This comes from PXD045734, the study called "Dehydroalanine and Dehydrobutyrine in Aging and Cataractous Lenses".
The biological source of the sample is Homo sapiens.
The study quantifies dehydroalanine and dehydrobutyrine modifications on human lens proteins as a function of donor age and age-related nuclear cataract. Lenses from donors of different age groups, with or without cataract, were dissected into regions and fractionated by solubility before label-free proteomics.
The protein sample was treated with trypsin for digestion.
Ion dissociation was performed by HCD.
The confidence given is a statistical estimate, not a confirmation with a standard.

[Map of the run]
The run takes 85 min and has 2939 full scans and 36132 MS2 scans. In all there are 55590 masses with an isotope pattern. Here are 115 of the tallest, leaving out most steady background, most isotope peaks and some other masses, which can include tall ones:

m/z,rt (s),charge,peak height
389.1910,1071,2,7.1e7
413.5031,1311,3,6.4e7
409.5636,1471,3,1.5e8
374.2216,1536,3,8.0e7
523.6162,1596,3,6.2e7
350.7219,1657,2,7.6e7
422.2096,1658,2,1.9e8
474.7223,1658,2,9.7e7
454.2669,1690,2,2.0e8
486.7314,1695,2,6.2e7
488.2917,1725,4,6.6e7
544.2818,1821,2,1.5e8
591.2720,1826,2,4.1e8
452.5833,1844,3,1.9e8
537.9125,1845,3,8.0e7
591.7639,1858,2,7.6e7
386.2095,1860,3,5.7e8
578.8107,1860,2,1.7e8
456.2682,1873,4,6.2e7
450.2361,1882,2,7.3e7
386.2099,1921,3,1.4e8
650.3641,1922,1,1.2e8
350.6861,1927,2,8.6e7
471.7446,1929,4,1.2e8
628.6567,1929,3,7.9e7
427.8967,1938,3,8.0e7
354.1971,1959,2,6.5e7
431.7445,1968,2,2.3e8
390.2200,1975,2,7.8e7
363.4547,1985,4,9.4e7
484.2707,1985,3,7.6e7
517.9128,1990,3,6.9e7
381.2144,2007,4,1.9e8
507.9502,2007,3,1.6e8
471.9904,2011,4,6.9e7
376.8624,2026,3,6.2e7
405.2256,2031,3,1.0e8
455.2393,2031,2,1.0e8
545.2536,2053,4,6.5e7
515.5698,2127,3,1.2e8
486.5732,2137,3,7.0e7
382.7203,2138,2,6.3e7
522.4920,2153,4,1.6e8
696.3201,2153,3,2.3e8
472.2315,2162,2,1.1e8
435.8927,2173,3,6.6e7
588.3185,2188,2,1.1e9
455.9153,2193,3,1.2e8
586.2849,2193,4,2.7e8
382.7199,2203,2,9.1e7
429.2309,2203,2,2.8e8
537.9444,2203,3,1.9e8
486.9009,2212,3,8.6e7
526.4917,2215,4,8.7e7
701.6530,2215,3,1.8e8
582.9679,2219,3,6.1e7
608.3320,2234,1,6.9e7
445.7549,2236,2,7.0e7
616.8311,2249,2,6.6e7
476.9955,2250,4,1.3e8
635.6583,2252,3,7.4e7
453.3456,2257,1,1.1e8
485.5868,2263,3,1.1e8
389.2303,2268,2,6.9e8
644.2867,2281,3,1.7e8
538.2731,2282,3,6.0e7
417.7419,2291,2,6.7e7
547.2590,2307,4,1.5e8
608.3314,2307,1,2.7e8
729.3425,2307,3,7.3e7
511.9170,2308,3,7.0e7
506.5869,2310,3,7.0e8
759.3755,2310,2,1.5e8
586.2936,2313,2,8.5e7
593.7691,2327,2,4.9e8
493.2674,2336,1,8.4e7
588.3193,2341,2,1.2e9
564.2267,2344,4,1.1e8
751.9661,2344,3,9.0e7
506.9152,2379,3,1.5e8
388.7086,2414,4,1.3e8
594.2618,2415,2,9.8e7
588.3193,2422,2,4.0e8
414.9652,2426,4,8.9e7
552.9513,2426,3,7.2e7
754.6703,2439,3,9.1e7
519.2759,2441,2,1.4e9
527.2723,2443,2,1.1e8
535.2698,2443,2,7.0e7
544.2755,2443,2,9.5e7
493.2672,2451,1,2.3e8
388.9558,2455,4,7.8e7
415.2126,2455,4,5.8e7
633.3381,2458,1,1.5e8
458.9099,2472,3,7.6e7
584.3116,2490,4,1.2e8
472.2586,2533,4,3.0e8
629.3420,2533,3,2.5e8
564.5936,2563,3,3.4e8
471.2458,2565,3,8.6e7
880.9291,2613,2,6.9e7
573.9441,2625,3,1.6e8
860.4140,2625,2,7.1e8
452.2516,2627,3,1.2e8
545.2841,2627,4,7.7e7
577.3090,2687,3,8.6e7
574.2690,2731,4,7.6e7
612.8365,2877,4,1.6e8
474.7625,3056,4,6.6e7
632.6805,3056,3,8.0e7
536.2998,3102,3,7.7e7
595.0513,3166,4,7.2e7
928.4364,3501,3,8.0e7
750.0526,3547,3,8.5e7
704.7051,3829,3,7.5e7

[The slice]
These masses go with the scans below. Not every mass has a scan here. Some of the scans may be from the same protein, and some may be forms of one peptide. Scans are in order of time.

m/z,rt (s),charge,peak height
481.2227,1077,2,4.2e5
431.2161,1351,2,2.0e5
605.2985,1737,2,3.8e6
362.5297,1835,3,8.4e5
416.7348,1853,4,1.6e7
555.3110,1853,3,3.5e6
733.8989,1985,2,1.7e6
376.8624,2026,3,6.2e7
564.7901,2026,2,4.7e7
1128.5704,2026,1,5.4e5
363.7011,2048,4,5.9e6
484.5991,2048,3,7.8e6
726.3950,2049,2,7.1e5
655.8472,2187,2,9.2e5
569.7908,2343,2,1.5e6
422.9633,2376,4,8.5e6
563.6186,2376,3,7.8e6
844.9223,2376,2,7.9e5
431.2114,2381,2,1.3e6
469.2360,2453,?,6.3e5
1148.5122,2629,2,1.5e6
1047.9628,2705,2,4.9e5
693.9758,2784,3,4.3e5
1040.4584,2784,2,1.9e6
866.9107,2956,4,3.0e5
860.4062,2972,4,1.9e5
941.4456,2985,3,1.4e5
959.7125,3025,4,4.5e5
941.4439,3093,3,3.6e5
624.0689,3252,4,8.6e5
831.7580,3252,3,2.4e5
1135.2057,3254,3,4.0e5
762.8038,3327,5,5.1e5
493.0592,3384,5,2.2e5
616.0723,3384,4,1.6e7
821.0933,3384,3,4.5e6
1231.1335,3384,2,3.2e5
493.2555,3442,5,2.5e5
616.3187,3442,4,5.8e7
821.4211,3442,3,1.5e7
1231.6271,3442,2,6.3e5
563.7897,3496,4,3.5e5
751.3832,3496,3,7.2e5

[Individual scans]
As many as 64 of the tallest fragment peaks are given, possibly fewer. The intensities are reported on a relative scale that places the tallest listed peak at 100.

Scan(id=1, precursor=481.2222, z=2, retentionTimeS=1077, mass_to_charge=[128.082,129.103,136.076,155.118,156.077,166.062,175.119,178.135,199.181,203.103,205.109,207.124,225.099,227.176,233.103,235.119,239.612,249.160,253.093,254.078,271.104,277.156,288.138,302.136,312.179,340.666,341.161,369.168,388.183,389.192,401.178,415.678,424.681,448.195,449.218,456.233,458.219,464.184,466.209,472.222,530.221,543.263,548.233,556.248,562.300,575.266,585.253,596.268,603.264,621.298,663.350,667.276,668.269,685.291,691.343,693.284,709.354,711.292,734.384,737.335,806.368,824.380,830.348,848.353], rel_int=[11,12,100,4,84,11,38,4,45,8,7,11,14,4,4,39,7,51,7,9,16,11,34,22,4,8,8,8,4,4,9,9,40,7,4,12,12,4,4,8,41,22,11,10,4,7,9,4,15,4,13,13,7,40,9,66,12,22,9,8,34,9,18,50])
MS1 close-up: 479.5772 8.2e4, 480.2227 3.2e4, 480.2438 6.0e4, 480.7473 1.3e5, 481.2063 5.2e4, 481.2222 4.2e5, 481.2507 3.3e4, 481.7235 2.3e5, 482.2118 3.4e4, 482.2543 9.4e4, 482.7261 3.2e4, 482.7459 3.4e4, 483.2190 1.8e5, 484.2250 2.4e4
Shortlist:
  LYEREDH - firm, 99%
Peak annotations:
y1: 156.077
y2: 271.104
y4: 556.248
y5: 685.291
y6: 848.353
y6 2+: 424.681
b2: 277.156
b4: 562.300
b5: 691.343
b6: 806.368
y2-H2O: 253.093
y5-H2O: 667.276
y5-NH3: 668.269
y6-H2O: 830.348
y6-H2O 2+: 415.678
b3-H2O: 388.183
a2: 249.160
a5: 663.350
precursor-H2O 2+: 472.222
internal RED: 401.178
internal YER: 449.218
internal ERED: 530.221
imm. Y: 136.076

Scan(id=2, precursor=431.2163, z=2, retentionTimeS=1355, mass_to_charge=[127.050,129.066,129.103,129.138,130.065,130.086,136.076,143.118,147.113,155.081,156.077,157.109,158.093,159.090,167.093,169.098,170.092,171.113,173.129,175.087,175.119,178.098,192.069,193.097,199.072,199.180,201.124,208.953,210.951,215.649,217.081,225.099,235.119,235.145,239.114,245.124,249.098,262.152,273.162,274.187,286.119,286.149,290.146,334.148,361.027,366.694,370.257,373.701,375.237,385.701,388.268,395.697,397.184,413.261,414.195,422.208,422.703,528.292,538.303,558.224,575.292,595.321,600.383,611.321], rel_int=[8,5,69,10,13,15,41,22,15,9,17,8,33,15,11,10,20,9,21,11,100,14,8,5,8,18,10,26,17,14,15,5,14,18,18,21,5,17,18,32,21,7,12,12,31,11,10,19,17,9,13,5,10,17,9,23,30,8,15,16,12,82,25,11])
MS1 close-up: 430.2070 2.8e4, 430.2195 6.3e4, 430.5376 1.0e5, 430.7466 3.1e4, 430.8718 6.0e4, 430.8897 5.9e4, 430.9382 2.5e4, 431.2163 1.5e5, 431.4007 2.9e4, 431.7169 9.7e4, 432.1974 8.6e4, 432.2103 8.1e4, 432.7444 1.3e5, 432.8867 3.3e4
Shortlist:
  EHGYISR - firm, 99%
Peak annotations:
y1: 175.119
y2: 262.152
y3: 375.237
y4: 538.303
y5: 595.321
y6 2+: 366.694
y1-H2O: 157.109
y1-NH3: 158.093
y2-NH3: 245.124
b2-H2O: 249.098
a2: 239.114
precursor-H2O 2+: 422.208
precursor-NH3 2+: 422.703
imm. Y: 136.076

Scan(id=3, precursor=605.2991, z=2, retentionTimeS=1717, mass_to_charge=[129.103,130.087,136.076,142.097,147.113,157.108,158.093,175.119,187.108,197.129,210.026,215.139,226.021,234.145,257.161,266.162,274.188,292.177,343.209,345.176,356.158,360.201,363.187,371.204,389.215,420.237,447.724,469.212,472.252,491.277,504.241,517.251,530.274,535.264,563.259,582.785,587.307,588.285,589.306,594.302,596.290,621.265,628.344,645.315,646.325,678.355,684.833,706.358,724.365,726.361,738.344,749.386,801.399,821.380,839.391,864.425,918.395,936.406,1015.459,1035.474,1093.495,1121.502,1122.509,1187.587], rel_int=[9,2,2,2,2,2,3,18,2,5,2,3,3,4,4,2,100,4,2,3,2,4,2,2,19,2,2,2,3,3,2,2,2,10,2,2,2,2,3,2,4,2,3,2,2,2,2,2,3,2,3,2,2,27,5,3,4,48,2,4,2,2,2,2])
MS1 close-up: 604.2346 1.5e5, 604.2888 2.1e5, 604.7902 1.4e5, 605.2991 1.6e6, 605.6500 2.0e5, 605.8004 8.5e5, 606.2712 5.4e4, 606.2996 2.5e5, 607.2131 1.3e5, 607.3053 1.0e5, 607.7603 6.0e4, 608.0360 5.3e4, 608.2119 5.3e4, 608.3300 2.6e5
Shortlist: unidentified

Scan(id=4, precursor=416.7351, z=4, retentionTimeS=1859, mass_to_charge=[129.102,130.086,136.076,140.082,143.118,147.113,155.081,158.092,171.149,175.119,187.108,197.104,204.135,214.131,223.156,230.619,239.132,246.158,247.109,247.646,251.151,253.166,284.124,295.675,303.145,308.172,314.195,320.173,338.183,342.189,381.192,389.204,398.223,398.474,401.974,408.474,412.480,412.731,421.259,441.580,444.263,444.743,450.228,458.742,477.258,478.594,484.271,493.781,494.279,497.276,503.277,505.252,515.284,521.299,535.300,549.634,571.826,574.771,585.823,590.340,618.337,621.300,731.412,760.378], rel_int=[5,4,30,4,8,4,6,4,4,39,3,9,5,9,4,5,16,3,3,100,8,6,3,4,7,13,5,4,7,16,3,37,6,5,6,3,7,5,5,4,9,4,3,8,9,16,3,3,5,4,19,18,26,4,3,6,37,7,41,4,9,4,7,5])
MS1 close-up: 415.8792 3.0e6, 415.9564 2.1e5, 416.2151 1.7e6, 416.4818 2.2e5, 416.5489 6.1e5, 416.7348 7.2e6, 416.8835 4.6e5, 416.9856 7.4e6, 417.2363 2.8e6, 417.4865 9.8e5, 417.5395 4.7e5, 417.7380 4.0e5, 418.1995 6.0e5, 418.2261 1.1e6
Shortlist:
  GRQYLLRPGEYRR - firm, 99%
Peak annotations:
y1: 175.119
y3: 494.279
y3 2+: 247.646
y6 2+: 389.204
y10 3+: 441.580
y11 3+: 484.271
b2: 214.131
b3: 342.189
b4: 505.252
b5: 618.337
b6: 731.412
b7 2+: 444.263
b9 2+: 521.299
b10 2+: 585.823
b12 3+: 497.276
y1-NH3: 158.092
y3-NH3: 477.258
y3-NH3 2+: 239.132
y6-NH3: 760.378
y7-NH3 2+: 458.742
y8-NH3 2+: 515.284
y9-NH3 2+: 571.826
b2-NH3: 197.104
a3: 314.195
a5: 590.340
precursor-NH3 4+: 412.480
internal PG: 155.081
internal PGE: 284.124
internal YR: 320.173
imm. Y: 136.076
precursor-NH3 4+ 13C: 412.731

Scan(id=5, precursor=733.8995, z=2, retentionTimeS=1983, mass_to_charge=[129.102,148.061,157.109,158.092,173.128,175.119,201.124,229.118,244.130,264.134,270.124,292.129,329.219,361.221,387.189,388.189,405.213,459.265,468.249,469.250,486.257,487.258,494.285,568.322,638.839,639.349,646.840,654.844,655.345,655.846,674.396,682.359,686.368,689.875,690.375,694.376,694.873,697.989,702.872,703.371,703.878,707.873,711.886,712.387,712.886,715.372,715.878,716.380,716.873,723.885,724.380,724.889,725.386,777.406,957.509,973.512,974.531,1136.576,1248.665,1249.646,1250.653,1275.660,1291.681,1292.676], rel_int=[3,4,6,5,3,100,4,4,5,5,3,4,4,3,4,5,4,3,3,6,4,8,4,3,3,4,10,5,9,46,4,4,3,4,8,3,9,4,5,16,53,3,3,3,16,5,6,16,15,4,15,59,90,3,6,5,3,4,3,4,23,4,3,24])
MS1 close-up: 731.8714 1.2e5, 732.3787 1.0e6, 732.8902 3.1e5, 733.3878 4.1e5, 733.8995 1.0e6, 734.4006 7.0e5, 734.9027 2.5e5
Shortlist:
  QYLLRP(ox)GEYRR - tentative, 45%
Peak annotations:
y1: 175.119
y3: 494.285
b2: 292.129
b3: 405.213
b5: 674.396
b8: 973.512
b8 2+: 487.258
b9: 1136.576
b10: 1292.676
b10 2+: 646.840
y1-H2O: 157.109
y1-NH3: 158.092
b3-NH3: 388.189
b10-NH3: 1275.660
a2: 264.134
precursor-H2O 2+: 724.889
precursor-NH3 2+: 725.386

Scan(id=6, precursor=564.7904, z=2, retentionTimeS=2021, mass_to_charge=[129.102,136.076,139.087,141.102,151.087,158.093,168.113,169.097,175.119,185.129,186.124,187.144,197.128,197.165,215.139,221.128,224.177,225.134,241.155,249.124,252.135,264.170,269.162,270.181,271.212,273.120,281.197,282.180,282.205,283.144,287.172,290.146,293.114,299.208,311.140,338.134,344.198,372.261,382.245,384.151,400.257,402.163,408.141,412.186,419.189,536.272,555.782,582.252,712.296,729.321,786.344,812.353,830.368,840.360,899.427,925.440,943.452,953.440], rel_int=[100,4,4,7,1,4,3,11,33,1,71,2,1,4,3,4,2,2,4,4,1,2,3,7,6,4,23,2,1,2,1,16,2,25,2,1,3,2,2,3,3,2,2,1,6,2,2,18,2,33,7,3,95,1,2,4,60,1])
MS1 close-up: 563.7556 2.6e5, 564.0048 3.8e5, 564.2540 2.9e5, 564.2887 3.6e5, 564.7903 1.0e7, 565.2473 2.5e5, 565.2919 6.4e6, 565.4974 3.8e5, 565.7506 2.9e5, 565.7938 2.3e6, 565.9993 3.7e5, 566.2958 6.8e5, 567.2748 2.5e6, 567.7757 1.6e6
Shortlist:
  GKITFYEDR - firm, 99%
Peak annotations:
y1: 175.119
y2: 290.146
y3: 419.189
y4: 582.252
y5: 729.321
y6: 830.368
y7: 943.452
y8 2+: 536.272
b2: 186.124
b3: 299.208
b4: 400.257
y1-NH3: 158.093
y2-NH3: 273.120
y3-NH3: 402.163
y5-NH3: 712.296
y6-H2O: 812.353
y7-H2O: 925.440
b2-H2O: 168.113
b2-NH3: 169.097
b3-H2O: 281.197
b3-NH3: 282.180
b4-H2O: 382.245
a3: 271.212
a4: 372.261
precursor-H2O 2+: 555.782
internal IT-CO: 187.144
internal IT-H2O: 197.128
internal IT: 215.139
internal TF-CO: 221.128
internal TF: 249.124
internal FY-CO: 283.144
internal YE: 293.114
internal FY: 311.140
internal YED: 408.141
internal TFY: 412.186
imm. Y: 136.076

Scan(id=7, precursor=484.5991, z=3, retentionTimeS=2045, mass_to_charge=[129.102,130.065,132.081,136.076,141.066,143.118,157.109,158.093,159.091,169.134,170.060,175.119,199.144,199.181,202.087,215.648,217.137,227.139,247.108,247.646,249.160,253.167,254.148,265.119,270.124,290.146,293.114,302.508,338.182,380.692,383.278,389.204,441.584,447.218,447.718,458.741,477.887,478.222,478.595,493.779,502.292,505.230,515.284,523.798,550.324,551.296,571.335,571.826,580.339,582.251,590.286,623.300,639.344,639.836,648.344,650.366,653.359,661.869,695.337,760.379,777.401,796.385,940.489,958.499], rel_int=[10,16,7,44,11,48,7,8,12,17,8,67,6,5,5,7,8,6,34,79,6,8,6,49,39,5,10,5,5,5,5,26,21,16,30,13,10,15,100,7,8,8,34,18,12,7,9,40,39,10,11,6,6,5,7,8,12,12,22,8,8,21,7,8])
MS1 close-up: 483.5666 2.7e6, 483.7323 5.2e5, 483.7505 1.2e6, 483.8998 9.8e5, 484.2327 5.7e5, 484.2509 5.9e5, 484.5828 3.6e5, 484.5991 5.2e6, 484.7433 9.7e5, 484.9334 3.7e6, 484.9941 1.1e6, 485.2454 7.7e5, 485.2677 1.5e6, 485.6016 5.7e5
Compared with scan 4, this peptide measures about 212.14 Da lighter. Recurring here: that scan's y1, y3 2+, y6 2+ and y10 3+. Shifted by that mass: that scan's b4 to 293.114 (b2 here).
Shortlist:
  Q(deam)YLLRPGEYRR - firm, 99%
Peak annotations:
y1: 175.119
y3 2+: 247.646
y6: 777.401
y6 2+: 389.204
y8 2+: 523.798
y9 2+: 580.339
y10 2+: 661.869
y10 3+: 441.584
b2: 293.114
b8: 958.499
y1-H2O: 157.109
y1-NH3: 158.093
y6-NH3: 760.379
y6-NH3 2+: 380.692
y7-NH3 2+: 458.741
y8-NH3 2+: 515.284
y9-H2O 2+: 571.335
y9-NH3 2+: 571.826
y10-NH3 2+: 653.359
b8-H2O: 940.489
a2: 265.119
precursor-H2O 3+: 478.595
internal LLR: 383.278
imm. Y: 136.076

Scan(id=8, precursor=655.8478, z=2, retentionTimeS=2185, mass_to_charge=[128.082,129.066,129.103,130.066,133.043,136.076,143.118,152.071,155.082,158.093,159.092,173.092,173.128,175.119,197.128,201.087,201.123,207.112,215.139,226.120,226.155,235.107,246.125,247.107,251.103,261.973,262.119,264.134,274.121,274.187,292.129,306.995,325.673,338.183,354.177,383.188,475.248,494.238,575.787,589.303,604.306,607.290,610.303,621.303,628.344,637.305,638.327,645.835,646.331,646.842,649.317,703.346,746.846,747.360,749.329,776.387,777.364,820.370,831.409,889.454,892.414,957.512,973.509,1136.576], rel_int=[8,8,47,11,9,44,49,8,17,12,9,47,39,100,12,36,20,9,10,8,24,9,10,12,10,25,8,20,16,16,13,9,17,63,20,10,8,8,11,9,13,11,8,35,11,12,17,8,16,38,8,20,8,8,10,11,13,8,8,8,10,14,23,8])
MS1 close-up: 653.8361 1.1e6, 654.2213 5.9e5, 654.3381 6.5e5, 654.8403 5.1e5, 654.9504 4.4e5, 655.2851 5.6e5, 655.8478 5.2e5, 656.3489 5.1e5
Shortlist: unknown

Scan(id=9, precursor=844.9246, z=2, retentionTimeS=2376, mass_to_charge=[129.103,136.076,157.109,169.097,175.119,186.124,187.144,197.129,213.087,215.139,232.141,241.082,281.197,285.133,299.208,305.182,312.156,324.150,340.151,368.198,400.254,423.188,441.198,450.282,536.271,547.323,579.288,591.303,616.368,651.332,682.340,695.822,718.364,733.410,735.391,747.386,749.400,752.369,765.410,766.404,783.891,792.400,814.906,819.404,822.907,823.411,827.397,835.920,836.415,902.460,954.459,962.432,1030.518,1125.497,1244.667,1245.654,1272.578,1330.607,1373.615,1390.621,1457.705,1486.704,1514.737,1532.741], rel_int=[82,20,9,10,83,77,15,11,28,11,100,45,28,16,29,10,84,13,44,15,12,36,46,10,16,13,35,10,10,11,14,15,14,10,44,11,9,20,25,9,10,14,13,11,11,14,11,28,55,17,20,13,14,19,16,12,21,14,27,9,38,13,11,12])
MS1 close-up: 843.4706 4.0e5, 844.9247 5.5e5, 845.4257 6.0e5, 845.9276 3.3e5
Relative to scan 6, the neutral mass is about 560.27 Da heavier. The peaks in common include scan 6's b2, b3, b4 and y1.
Shortlist:
  GKITFYEDRAFQ(deam)GR - firm, 99%
Peak annotations:
y1: 175.119
y2: 232.141
y5: 579.288
y6: 735.391
y11 2+: 695.822
y12 2+: 752.369
b2: 186.124
b3: 299.208
b4: 400.254
b5: 547.323
b8: 954.459
b10 2+: 591.303
b12: 1457.705
b13: 1514.737
y1-H2O: 157.109
y6-NH3: 718.364
y8-NH3: 962.432
y9-NH3: 1125.497
y10-NH3: 1272.578
y11-NH3: 1373.615
y12-NH3: 1486.704
b2-NH3: 169.097
b3-H2O: 281.197
precursor-H2O 2+: 835.920
precursor-NH3 2+: 836.415
internal IT-CO: 187.144
internal IT-H2O: 197.129
internal IT: 215.139
imm. Y: 136.076

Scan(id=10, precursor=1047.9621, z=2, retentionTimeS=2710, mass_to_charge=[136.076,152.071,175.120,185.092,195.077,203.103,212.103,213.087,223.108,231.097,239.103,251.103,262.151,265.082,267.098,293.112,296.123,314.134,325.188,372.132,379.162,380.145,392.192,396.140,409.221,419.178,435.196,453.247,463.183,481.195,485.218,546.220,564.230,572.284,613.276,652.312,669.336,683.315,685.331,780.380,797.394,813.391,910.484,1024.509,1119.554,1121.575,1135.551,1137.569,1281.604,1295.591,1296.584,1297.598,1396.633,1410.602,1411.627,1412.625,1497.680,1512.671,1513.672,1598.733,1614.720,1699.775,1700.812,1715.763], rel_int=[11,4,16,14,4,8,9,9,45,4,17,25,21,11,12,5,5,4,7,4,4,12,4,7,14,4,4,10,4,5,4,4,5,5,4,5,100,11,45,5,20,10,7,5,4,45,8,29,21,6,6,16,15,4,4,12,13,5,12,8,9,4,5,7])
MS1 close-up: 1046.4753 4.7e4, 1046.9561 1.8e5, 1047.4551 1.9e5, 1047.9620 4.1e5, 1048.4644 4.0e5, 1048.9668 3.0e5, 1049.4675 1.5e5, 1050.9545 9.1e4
Shortlist: no reliable match

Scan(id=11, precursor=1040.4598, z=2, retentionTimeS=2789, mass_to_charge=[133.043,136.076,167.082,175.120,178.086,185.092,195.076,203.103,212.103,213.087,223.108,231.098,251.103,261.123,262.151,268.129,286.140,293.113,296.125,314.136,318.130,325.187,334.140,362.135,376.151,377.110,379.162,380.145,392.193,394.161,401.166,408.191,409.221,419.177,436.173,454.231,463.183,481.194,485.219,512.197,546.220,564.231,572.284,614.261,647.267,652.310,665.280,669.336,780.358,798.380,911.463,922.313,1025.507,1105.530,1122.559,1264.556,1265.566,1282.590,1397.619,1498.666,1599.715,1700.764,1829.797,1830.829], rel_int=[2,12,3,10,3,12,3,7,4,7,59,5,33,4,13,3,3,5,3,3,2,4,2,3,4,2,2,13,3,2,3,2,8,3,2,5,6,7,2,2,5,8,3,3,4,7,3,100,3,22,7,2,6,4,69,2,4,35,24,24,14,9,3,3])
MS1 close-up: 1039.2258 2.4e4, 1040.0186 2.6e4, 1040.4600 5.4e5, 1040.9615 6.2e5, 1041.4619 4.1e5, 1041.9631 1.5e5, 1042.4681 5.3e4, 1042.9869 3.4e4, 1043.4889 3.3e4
Shortlist:
  SYETTTDC(cam)PNLQ(deam)PYFSR - firm, 99%
Peak annotations:
y1: 175.120
y2: 262.151
y3: 409.221
y4: 572.284
y5: 669.336
y6: 798.380
y7: 911.463
y8: 1025.507
y9: 1122.559
y10: 1282.590
y11: 1397.619
y12: 1498.666
y13: 1599.715
y14: 1700.764
y15: 1829.797
b2: 251.103
b3: 380.145
b4: 481.194
y3-NH3: 392.193
y5-NH3: 652.310
y9-NH3: 1105.530
y10-NH3: 1265.566
b3-H2O: 362.135
b4-H2O: 463.183
b5-H2O: 564.231
b6-H2O: 665.280
a2: 223.108
internal TT-H2O: 185.092
internal TT: 203.103
internal PN: 212.103
internal ET-H2O: 213.087
internal ET: 231.098
internal PY: 261.123
internal YE: 293.113
internal TTD: 318.130
internal PNL: 325.187
internal YET-H2O: 376.151
internal TDC(cam): 377.110
internal YET: 394.161
internal PYF: 408.191
internal TTTD: 419.177
internal PNLQ(deam): 454.231
internal C(cam)PNL: 485.219
imm. C(cam): 133.043
imm. Y: 136.076

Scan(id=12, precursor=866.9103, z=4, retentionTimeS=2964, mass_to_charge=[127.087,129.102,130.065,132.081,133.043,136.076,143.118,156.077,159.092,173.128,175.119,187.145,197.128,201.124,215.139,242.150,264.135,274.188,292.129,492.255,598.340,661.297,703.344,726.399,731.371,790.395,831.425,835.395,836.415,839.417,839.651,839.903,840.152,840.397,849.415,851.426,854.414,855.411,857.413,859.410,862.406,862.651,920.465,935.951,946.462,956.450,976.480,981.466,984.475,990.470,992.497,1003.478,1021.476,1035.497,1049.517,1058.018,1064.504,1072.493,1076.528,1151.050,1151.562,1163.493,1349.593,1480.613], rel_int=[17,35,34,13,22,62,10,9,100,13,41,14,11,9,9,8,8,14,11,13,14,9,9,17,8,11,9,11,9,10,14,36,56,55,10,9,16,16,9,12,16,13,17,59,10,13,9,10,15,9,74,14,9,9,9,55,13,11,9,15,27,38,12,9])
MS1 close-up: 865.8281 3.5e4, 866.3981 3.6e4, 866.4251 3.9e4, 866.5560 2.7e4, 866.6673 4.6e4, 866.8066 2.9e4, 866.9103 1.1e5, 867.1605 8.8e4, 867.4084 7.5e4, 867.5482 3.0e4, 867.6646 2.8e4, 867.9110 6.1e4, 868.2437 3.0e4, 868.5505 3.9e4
Shortlist:
  C(cam)NSIRVESGC(cam)WMIYERPNYQGHQYFLR at M+1 - good, 90%
Peak annotations:
y1: 175.119
y4: 598.340
y5: 726.399
y7: 920.465
y13 2+: 854.414
y14 2+: 935.951
y15 2+: 992.497
y16 2+: 1058.018
y17 2+: 1151.050
b7: 859.410
b9: 1003.478
b10: 1163.493
b11: 1349.593
b12: 1480.613
y11-NH3 2+: 703.344
y16-NH3 2+: 1049.517
a1: 133.043
precursor-NH3 4+: 862.406
internal SI-CO: 173.128
internal SI: 201.124
internal YQ-CO: 264.135
internal YQ: 292.129
imm. Y: 136.076
imm. W: 159.092
precursor-NH3 4+ 13C: 862.651
y17 2+ 13C: 1151.562

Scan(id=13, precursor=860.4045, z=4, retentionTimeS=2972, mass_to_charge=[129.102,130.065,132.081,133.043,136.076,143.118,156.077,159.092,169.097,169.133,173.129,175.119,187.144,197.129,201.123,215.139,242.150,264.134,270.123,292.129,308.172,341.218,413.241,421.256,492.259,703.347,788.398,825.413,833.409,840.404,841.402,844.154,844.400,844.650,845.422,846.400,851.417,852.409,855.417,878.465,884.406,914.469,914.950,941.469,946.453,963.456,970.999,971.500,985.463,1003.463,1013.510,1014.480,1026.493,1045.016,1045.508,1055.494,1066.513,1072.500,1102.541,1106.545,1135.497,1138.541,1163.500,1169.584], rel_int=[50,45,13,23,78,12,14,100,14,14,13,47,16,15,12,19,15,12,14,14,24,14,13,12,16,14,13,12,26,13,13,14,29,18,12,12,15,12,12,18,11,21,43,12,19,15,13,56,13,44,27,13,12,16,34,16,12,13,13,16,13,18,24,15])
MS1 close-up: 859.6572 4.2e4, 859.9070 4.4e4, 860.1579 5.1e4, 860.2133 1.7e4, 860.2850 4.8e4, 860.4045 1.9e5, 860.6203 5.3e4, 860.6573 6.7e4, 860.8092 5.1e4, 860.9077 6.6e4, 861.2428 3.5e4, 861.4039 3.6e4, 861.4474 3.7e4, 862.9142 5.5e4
Shortlist:
  C(cam)NSIRVESGC(cam)WM(ox)LYERPN(deam)YQGQQYLLR at M+1 - speculative, 35%
  C(cam)NSIRVESGC(cam)WM(ox)LYERPNYQGQ(deam)QYLLR at M+1 - speculative, 20%
Peak annotations (first sequence):
y1: 175.119
y14 2+: 914.950
y15 2+: 971.500
y16 2+: 1045.016
b8: 946.453
b9: 1003.463
b10: 1163.500
b18 2+: 1135.497
b7-H2O: 841.402
b9-H2O: 985.463
a1: 133.043
precursor-CH4SO 4+: 844.154
imm. Y: 136.076
imm. W: 159.092
precursor-CH4SO 4+ 13C: 844.400
precursor-CH4SO 4+ 13C2: 844.650

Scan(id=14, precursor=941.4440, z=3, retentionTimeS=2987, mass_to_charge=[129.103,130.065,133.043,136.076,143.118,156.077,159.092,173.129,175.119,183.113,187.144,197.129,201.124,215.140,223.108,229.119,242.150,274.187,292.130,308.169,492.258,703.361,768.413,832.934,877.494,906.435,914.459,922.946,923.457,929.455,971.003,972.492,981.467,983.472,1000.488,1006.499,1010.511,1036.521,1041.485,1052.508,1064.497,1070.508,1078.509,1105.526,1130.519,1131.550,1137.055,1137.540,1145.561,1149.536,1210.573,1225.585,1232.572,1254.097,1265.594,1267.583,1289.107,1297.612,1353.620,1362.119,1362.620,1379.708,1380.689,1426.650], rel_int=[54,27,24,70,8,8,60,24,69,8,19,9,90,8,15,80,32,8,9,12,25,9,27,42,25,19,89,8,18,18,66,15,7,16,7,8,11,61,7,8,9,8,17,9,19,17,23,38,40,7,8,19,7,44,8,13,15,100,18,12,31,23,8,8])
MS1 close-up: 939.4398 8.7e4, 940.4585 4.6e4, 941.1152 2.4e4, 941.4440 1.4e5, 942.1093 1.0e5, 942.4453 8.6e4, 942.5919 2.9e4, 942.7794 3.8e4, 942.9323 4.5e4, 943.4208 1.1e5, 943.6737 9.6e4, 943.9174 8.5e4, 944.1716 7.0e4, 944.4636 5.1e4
Shortlist:
  VESGC(cam)W(diox)MLYERPNYQGQQYLLR - good, 90%
Peak annotations:
y1: 175.119
y7: 877.494
y11: 1379.708
y12 2+: 768.413
y13 2+: 832.934
y14 2+: 914.459
y15 2+: 971.003
y16 2+: 1036.521
y17 2+: 1145.561
y18 2+: 1225.585
y19 2+: 1254.097
y20 2+: 1297.612
y21 2+: 1362.119
b2: 229.119
y17-NH3 2+: 1137.055
y20-NH3 2+: 1289.107
y21-NH3 2+: 1353.620
a2: 201.124
internal YQ: 292.130
imm. C(cam): 133.043
imm. Y: 136.076
imm. W: 159.092
y21 2+ 13C: 1362.620

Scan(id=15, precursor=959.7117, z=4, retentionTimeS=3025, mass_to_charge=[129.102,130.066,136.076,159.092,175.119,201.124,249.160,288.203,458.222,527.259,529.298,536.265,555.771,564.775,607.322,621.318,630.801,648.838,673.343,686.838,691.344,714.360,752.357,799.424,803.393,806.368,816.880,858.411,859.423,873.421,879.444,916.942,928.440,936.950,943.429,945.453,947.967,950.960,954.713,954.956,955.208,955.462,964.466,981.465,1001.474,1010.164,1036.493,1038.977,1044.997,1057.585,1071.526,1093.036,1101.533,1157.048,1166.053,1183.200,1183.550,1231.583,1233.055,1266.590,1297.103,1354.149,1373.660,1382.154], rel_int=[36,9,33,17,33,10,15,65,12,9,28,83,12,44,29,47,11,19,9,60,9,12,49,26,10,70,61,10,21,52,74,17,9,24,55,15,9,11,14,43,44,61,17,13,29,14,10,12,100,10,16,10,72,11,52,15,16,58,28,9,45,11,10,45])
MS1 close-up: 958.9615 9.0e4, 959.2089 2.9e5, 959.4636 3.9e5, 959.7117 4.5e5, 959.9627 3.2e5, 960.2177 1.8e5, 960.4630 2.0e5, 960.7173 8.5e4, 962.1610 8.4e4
Shortlist: none found

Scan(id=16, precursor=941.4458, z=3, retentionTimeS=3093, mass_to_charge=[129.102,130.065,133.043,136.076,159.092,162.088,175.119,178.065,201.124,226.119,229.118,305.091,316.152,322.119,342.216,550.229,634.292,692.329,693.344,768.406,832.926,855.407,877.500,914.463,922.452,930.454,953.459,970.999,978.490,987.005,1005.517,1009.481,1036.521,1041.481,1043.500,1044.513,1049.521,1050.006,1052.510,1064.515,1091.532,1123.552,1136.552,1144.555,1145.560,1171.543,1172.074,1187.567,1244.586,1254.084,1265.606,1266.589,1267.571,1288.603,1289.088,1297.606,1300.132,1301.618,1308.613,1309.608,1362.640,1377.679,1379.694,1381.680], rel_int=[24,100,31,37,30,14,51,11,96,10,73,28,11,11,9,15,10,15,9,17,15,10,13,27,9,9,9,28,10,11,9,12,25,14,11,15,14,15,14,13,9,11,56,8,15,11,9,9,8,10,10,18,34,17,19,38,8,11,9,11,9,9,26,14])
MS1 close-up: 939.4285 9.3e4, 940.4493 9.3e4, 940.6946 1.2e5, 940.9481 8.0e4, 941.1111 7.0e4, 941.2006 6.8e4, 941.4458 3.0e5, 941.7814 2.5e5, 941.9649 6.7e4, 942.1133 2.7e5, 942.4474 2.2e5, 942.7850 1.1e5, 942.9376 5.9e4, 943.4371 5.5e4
The same precursor as scan 14, but 2 min later. Shared peaks include scan 14's y12 2+, y13 2+, y14 2+, y15 2+, y16 2+, y17 2+, y19 2+ and y20 2+.
Shortlist:
  VESGC(cam)W(diox)MLYERPNYQGQQYLLR - fair, 75%
  VESGC(cam)WM(diox)LYERPNYQGQQYLLR - speculative, 10%
The doubt is over which residue is modified.
Peak annotations (first sequence):
y1: 175.119
y7: 877.500
y11: 1379.694
y12 2+: 768.406
y13 2+: 832.926
y14 2+: 914.463
y15 2+: 970.999
y16 2+: 1036.521
y17 2+: 1145.560
y19 2+: 1254.084
y20 2+: 1297.606
b2: 229.118
b3: 316.152
y17-H2O 2+: 1136.552
y20-H2O 2+: 1288.603
y20-NH3 2+: 1289.088
a2: 201.124
internal SGC(cam): 305.091
imm. C(cam): 133.043
imm. Y: 136.076
imm. W: 159.092

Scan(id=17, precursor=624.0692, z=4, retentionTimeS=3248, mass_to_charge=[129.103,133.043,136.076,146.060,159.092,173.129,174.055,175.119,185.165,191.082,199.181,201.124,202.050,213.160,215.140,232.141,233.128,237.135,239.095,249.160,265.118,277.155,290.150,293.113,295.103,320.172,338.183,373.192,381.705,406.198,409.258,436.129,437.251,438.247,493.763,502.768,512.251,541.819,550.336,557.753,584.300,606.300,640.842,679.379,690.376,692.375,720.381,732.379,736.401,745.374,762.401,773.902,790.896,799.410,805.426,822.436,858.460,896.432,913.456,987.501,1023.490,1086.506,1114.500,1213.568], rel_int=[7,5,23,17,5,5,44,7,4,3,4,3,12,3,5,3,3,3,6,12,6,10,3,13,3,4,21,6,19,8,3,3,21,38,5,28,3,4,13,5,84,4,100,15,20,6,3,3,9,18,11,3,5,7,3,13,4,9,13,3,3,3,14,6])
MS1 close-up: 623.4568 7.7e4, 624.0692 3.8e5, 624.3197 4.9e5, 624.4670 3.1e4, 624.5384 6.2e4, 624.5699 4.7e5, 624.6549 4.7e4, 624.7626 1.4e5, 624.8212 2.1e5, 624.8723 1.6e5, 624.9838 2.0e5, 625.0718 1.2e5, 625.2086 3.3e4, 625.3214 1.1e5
Shortlist:
  SLHVLEGC(cam)W(diox)VLYELPNYRGR - good, 90%
Peak annotations:
y1: 175.119
y2: 232.141
y6: 762.401
y6 2+: 381.705
y7 2+: 438.247
y8 2+: 502.768
y9 2+: 584.300
y10 2+: 640.842
y11 2+: 690.376
y12 2+: 799.410
b2: 201.124
b3: 338.183
b4: 437.251
b5: 550.336
b6: 679.379
b7: 736.401
b8: 896.432
b9: 1114.500
b9 2+: 557.753
b10: 1213.568
y6-NH3 2+: 373.192
y7-NH3: 858.460
y8-NH3: 987.501
y8-H2O 2+: 493.763
y12-NH3 2+: 790.896
b3-H2O: 320.172
a2: 173.129
a4: 409.258
a9: 1086.506
internal VL-CO: 185.165
internal VL: 213.160
internal HV: 237.135
internal LY-CO: 249.160
internal YE-CO: 265.118
internal LY: 277.155
internal YE: 293.113
internal LYE: 406.198
internal GC(cam)W(diox): 436.129
imm. C(cam): 133.043
imm. Y: 136.076
imm. W: 159.092

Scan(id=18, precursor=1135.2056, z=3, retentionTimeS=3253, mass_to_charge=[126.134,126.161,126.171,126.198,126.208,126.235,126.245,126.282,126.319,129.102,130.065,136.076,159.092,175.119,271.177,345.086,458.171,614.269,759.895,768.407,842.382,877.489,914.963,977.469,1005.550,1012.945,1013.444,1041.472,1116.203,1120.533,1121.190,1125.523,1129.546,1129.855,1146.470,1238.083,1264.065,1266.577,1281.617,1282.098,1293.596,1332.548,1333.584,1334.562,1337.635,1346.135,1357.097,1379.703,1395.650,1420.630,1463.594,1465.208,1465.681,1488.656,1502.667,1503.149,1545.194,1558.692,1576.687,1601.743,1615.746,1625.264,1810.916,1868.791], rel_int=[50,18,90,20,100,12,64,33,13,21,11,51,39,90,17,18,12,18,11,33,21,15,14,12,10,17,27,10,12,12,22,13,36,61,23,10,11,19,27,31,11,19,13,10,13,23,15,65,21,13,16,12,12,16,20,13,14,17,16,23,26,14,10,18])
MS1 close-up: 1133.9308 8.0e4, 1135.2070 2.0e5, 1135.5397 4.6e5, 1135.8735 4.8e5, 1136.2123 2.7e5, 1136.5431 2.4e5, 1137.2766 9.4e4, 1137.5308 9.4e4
Against scan 14, this peptide measures about 581.28 Da heavier. Shared peaks include scan 14's y1, y7, y11 and y12 2+.
Shortlist:
  C(cam)N(-nh3)SIRVESGC(cam)WMLYERPNYQGQQYLLR - fair, 70%
Peak annotations:
y1: 175.119
y7: 877.489
y8: 1005.550
y11: 1379.703
y12 2+: 768.407
y17 2+: 1129.546
y19 2+: 1238.083
y20 2+: 1281.617
y21 2+: 1346.135
y22 2+: 1395.650
b3: 345.086
b4: 458.171
b5: 614.269
b7: 842.382
b10: 1146.470
b11: 1332.548
b12: 1463.594
b13: 1576.687
b15: 1868.791
b16 2+: 1012.945
b20 2+: 1264.065
b23 2+: 1420.630
b25 2+: 1558.692
y2-NH3: 271.177
y12-NH3 2+: 759.895
y14-NH3: 1810.916
y21-NH3 2+: 1337.635
y23-NH3 2+: 1465.208
imm. Y: 136.076
imm. W: 159.092
b16 2+ 13C: 1013.444

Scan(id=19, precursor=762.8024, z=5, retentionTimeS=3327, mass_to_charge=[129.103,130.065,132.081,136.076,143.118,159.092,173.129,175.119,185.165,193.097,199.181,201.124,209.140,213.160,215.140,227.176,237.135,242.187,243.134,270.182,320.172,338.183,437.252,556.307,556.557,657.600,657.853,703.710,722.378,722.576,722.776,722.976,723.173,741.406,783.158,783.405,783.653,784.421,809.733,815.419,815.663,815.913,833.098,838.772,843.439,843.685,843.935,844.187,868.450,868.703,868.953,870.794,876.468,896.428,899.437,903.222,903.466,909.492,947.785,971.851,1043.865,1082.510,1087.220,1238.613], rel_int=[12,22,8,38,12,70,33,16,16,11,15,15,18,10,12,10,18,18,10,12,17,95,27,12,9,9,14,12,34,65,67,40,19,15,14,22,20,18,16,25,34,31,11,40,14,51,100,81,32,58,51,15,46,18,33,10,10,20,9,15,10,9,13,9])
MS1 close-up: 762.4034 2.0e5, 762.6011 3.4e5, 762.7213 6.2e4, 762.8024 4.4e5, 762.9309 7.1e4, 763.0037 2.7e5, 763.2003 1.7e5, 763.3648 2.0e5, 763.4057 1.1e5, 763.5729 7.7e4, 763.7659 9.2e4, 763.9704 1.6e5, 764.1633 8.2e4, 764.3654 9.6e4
Shortlist:
  SLHVLEGC(cam)WVLYELPNYRGRQYLLRPQEYR at M+2 - fair, 80%
Peak annotations:
y1: 175.119
y16 3+: 703.710
y17 3+: 741.406
y18 3+: 784.421
y19 3+: 838.772
y20 3+: 876.468
y21 3+: 909.492
y24 3+: 1043.865
y28 5+: 722.378
b2: 201.124
b3: 338.183
b4: 437.252
b8: 896.428
b9: 1082.510
b3-H2O: 320.172
a2: 173.129
imm. Y: 136.076
imm. W: 159.092
y28 5+ 13C: 722.576
y28 5+ 13C2: 722.776
y28 5+ 13C3: 722.976

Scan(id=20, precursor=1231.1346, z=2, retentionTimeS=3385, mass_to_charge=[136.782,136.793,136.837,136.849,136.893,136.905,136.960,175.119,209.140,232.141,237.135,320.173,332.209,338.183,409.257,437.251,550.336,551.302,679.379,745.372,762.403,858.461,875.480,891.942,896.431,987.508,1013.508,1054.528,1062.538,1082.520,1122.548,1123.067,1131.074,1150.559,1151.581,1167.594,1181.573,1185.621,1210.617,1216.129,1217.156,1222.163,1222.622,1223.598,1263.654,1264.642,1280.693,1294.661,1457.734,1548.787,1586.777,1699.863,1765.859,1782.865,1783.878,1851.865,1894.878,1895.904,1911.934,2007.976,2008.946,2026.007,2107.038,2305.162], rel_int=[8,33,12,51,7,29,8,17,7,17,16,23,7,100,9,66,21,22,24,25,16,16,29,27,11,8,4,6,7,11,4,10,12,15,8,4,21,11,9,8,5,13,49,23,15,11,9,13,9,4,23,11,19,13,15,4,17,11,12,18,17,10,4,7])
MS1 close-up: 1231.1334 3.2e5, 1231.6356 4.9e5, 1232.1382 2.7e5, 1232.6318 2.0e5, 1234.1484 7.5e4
Compared with scan 17, the neutral mass is about 31.99 Da lighter. The peaks in common include that scan's b3, b4, b5, b6, b8, y1, y2 and y6. Shifted by that mass: scan 17's b9 to 1082.520, b10 to 1181.573.
Shortlist:
  SLHVLEGC(cam)WVLYELPNYRGR - firm, 99%
Peak annotations:
y1: 175.119
y2: 232.141
y4: 551.302
y6: 762.403
y7: 875.480
y9: 1167.594
y10: 1280.693
y14: 1782.865
y14 2+: 891.942
y15: 1911.934
y17 2+: 1062.538
y18 2+: 1131.074
b3: 338.183
b4: 437.251
b5: 550.336
b6: 679.379
b8: 896.431
b9: 1082.520
b10: 1181.573
b11: 1294.661
b12: 1457.734
b13: 1586.777
b14: 1699.863
y6-NH3: 745.372
y7-NH3: 858.461
y8-NH3: 987.508
y9-NH3: 1150.559
y10-NH3: 1263.654
y12-NH3: 1548.787
y14-NH3: 1765.859
y15-NH3: 1894.878
y16-NH3: 2007.976
y17-NH3: 2107.038
y18-NH3 2+: 1122.548
b3-H2O: 320.173
a4: 409.257
precursor-NH3 2+: 1222.622
internal HV-CO: 209.140
internal HV: 237.135
y14 13C: 1783.878

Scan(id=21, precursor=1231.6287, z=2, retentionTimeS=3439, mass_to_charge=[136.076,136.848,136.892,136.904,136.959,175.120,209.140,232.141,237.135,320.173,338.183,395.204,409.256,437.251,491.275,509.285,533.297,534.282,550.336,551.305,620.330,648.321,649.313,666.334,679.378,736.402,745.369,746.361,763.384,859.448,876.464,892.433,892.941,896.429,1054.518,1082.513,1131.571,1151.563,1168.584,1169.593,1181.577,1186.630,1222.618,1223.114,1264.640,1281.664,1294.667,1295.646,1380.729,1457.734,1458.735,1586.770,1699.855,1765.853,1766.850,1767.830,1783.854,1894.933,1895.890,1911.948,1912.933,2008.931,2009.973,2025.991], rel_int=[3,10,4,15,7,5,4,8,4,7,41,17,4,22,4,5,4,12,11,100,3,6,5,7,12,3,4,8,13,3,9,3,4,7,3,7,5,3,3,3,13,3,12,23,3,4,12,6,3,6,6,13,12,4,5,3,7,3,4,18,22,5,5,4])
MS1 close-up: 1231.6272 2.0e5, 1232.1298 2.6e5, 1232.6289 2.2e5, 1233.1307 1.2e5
Against scan 20, this peptide measures about 0.99 Da heavier. Shared peaks include that scan's b10, b11, b12, b13, b14, y1, y2 and y4. Shifted by that mass: scan 20's y6 to 763.384, y7 to 876.464, y9 to 1168.584, y10 to 1281.664, y14 to 1783.854.
Shortlist:
  SLHVLEGC(cam)WVLYELPN(deam)YRGR - firm, 99%
Peak annotations:
y1: 175.120
y2: 232.141
y4: 551.305
y5: 666.334
y6: 763.384
y7: 876.464
y9: 1168.584
y10: 1281.664
y11: 1380.729
y14: 1783.854
y14 2+: 892.433
y16: 2025.991
y18 2+: 1131.571
b3: 338.183
b4: 437.251
b5: 550.336
b6: 679.378
b7: 736.402
b8: 896.429
b9: 1082.513
b10: 1181.577
b11: 1294.667
b12: 1457.734
b13: 1586.770
b14: 1699.855
b16: 1911.948
y4-H2O: 533.297
y4-NH3: 534.282
y5-NH3: 649.313
y6-NH3: 746.361
y7-NH3: 859.448
y9-NH3: 1151.563
y10-NH3: 1264.640
y14-H2O: 1765.853
y14-NH3: 1766.850
y15-NH3: 1895.890
y17-NH3 2+: 1054.518
b3-H2O: 320.173
b16-NH3: 1894.933
a4: 409.256
precursor-H2O 2+: 1222.618
precursor-NH3 2+: 1223.114
internal HV-CO: 209.140
internal HV: 237.135
imm. Y: 136.076
y14 2+ 13C: 892.941
y9 13C: 1169.593
b12 13C: 1458.735

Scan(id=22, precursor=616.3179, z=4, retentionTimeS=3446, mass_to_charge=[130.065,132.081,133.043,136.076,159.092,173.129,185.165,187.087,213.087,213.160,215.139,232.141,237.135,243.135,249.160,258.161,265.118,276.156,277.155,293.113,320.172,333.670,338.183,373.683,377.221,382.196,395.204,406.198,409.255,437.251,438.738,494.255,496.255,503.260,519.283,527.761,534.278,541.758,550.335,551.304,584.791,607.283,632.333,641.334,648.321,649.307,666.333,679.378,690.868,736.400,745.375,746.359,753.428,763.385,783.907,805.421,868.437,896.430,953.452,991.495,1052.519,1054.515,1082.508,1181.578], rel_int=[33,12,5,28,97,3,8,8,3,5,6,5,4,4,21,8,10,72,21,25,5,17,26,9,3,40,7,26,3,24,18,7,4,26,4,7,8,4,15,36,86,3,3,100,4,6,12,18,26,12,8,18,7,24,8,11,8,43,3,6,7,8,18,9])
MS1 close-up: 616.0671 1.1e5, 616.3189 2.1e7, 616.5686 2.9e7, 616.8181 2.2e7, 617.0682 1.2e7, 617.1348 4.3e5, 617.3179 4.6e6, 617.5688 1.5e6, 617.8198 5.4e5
Same neutral mass as scan 21, in a different charge state and at about the same time. Recurring here: scan 21's b7, b8, b9, b10, y2, y4, y5 and y6.
Shortlist:
  SLHVLEGC(cam)WVLYELPN(deam)YRGR - firm, 99%
Peak annotations:
y2: 232.141
y4: 551.304
y4 2+: 276.156
y5: 666.333
y5 2+: 333.670
y6: 763.385
y6 2+: 382.196
y7 2+: 438.738
y8 2+: 503.260
y9 2+: 584.791
y10 2+: 641.334
y11 2+: 690.868
y12 2+: 783.907
b3: 338.183
b4: 437.251
b5: 550.335
b6: 679.378
b7: 736.400
b8: 896.430
b9: 1082.508
b9 2+: 541.758
b10: 1181.578
y4-NH3: 534.278
y5-NH3: 649.307
y6-NH3: 746.359
y6-NH3 2+: 373.683
y8-H2O 2+: 494.255
y10-H2O 2+: 632.333
y17-NH3 2+: 1054.515
b3-H2O: 320.172
a2: 173.129
a4: 409.255
a8: 868.437
internal VL-CO: 185.165
internal PN(deam): 213.087
internal VL: 213.160
internal LE-CO: 215.139
internal HV: 237.135
internal LE: 243.135
internal LY-CO: 249.160
internal YE-CO: 265.118
internal LY: 277.155
internal YE: 293.113
internal LYE: 406.198
internal LYEL: 519.283
imm. C(cam): 133.043
imm. Y: 136.076
imm. W: 159.092

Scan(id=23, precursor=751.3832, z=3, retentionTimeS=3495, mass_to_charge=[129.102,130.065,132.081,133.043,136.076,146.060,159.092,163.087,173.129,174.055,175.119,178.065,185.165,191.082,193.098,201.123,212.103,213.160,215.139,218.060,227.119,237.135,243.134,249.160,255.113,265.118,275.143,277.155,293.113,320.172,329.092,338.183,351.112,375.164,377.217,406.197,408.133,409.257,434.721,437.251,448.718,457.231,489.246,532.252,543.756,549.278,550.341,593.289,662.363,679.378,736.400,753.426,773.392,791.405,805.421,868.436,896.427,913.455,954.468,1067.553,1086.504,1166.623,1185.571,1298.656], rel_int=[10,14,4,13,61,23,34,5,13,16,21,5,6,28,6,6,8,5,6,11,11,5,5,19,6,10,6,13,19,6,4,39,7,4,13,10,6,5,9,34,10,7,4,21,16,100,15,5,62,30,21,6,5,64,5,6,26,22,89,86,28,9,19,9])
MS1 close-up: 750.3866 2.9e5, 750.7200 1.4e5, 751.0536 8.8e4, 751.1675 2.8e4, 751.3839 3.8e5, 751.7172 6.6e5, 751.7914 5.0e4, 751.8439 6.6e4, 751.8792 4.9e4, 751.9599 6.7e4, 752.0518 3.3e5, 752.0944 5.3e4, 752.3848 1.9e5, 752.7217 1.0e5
Compared with scan 20, the neutral mass is about 209.13 Da lighter. Recurring here: scan 20's b3, b4, b5, b6, b8 and y1.
Shortlist:
  SLHVLEGC(cam)W(kyn)VLYELPNYR - good, 90%
Peak annotations:
y1: 175.119
y4: 549.278
y4 2+: 275.143
y5: 662.363
y6: 791.405
y7: 954.468
y8: 1067.553
y9: 1166.623
b2: 201.123
b3: 338.183
b4: 437.251
b5: 550.341
b6: 679.378
b7: 736.400
b8: 896.427
b8 2+: 448.718
b9: 1086.504
b9 2+: 543.756
b10: 1185.571
b10 2+: 593.289
b11: 1298.656
y4-NH3: 532.252
y6-H2O: 773.392
b3-H2O: 320.172
a2: 173.129
a4: 409.257
a8: 868.436
internal VL-CO: 185.165
internal PN: 212.103
internal VL: 213.160
internal LE-CO: 215.139
internal GC(cam): 218.060
internal HV: 237.135
internal LE: 243.134
internal LY-CO: 249.160
internal YE-CO: 265.118
internal LY: 277.155
internal YE: 293.113
internal C(cam)W(kyn): 351.112
internal PNY: 375.164
internal LYE: 406.197
internal GC(cam)W(kyn): 408.133
imm. C(cam): 133.043
imm. Y: 136.076
imm. W: 159.092

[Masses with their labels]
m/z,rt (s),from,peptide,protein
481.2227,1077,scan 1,LYEREDH,CRYGC
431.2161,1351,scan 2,EHGYISR,HSPB1
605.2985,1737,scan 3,no label,-
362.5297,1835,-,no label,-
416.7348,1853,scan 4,GRQYLLRPGEYRR,CRYGB
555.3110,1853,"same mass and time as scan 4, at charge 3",GRQYLLRPGEYRR,CRYGB
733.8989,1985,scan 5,QYLLRP(ox)GEYRR (only a guess),"CRYGB, if the peptide is right"
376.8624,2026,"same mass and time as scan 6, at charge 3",GKITFYEDR,CRYGC (or a close relative)
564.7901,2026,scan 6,GKITFYEDR,CRYGC (or a close relative)
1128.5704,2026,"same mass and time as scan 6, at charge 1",GKITFYEDR,CRYGC (or a close relative)
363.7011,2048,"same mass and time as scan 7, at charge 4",Q(deam)YLLRPGEYRR,CRYGB
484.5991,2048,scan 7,Q(deam)YLLRPGEYRR,CRYGB
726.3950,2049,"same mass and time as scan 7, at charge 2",Q(deam)YLLRPGEYRR,CRYGB
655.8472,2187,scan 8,no label,-
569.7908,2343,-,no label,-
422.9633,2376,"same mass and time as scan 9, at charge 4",GKITFYEDRAFQ(deam)GR,CRYGC (or a close relative)
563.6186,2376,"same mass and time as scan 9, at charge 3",GKITFYEDRAFQ(deam)GR,CRYGC (or a close relative)
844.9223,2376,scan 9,GKITFYEDRAFQ(deam)GR,CRYGC (or a close relative)
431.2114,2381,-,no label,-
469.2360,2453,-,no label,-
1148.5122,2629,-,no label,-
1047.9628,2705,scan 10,no label,-
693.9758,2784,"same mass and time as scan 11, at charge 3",SYETTTDC(cam)PNLQ(deam)PYFSR,CRYGC
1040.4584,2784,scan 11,SYETTTDC(cam)PNLQ(deam)PYFSR,CRYGC
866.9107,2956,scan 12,C(cam)NSIRVESGC(cam)WMIYERPNYQGHQYFLR at M+1,CRYGB
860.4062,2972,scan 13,C(cam)NSIRVESGC(cam)WM(ox)LYERPN(deam)YQGQQYLLR at M+1 (only a guess),"CRYGC, if the peptide is right"
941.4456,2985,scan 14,VESGC(cam)W(diox)MLYERPNYQGQQYLLR,CRYGC
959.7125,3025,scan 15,no label,-
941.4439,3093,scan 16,VESGC(cam)W(diox)MLYERPNYQGQQYLLR (site uncertain),CRYGC
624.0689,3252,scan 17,SLHVLEGC(cam)W(diox)VLYELPNYRGR,CRYGC
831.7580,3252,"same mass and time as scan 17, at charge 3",SLHVLEGC(cam)W(diox)VLYELPNYRGR,CRYGC
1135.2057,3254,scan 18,C(cam)N(-nh3)SIRVESGC(cam)WMLYERPNYQGQQYLLR (uncertain),"CRYGC, if the peptide is right"
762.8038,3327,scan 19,SLHVLEGC(cam)WVLYELPNYRGRQYLLRPQEYR at M+2 (uncertain),"CRYGC, if the peptide is right"
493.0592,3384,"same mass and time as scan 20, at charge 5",SLHVLEGC(cam)WVLYELPNYRGR,CRYGC
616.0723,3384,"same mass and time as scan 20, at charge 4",SLHVLEGC(cam)WVLYELPNYRGR,CRYGC
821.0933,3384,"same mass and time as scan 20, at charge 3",SLHVLEGC(cam)WVLYELPNYRGR,CRYGC
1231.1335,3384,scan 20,SLHVLEGC(cam)WVLYELPNYRGR,CRYGC
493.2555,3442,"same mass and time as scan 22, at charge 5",SLHVLEGC(cam)WVLYELPN(deam)YRGR,CRYGC
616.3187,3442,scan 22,SLHVLEGC(cam)WVLYELPN(deam)YRGR,CRYGC
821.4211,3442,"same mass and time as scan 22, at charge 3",SLHVLEGC(cam)WVLYELPN(deam)YRGR,CRYGC
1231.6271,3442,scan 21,SLHVLEGC(cam)WVLYELPN(deam)YRGR,CRYGC
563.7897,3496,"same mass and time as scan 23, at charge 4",SLHVLEGC(cam)W(kyn)VLYELPNYR,CRYGC
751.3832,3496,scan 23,SLHVLEGC(cam)W(kyn)VLYELPNYR,CRYGC

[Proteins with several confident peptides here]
- Scans 1, 6, 9, 11, 14, 16, 17, 20, 21, 22 and 23: 7 peptides of Gamma-crystallin C (CRYGC, P07315). These scans cover residues 2-32, 38-59, 92-98 and 123-142 of its 174 residues. 2 of the peptides could also come from a close relative. Scans 13, 18 and 19 may belong here too.
- Scans 4, 7 and 12: 3 peptides of Gamma-crystallin B (CRYGB, P07316). These scans cover residues 33-59 and 142-154 of its 175 residues. Scan 5 may belong here too.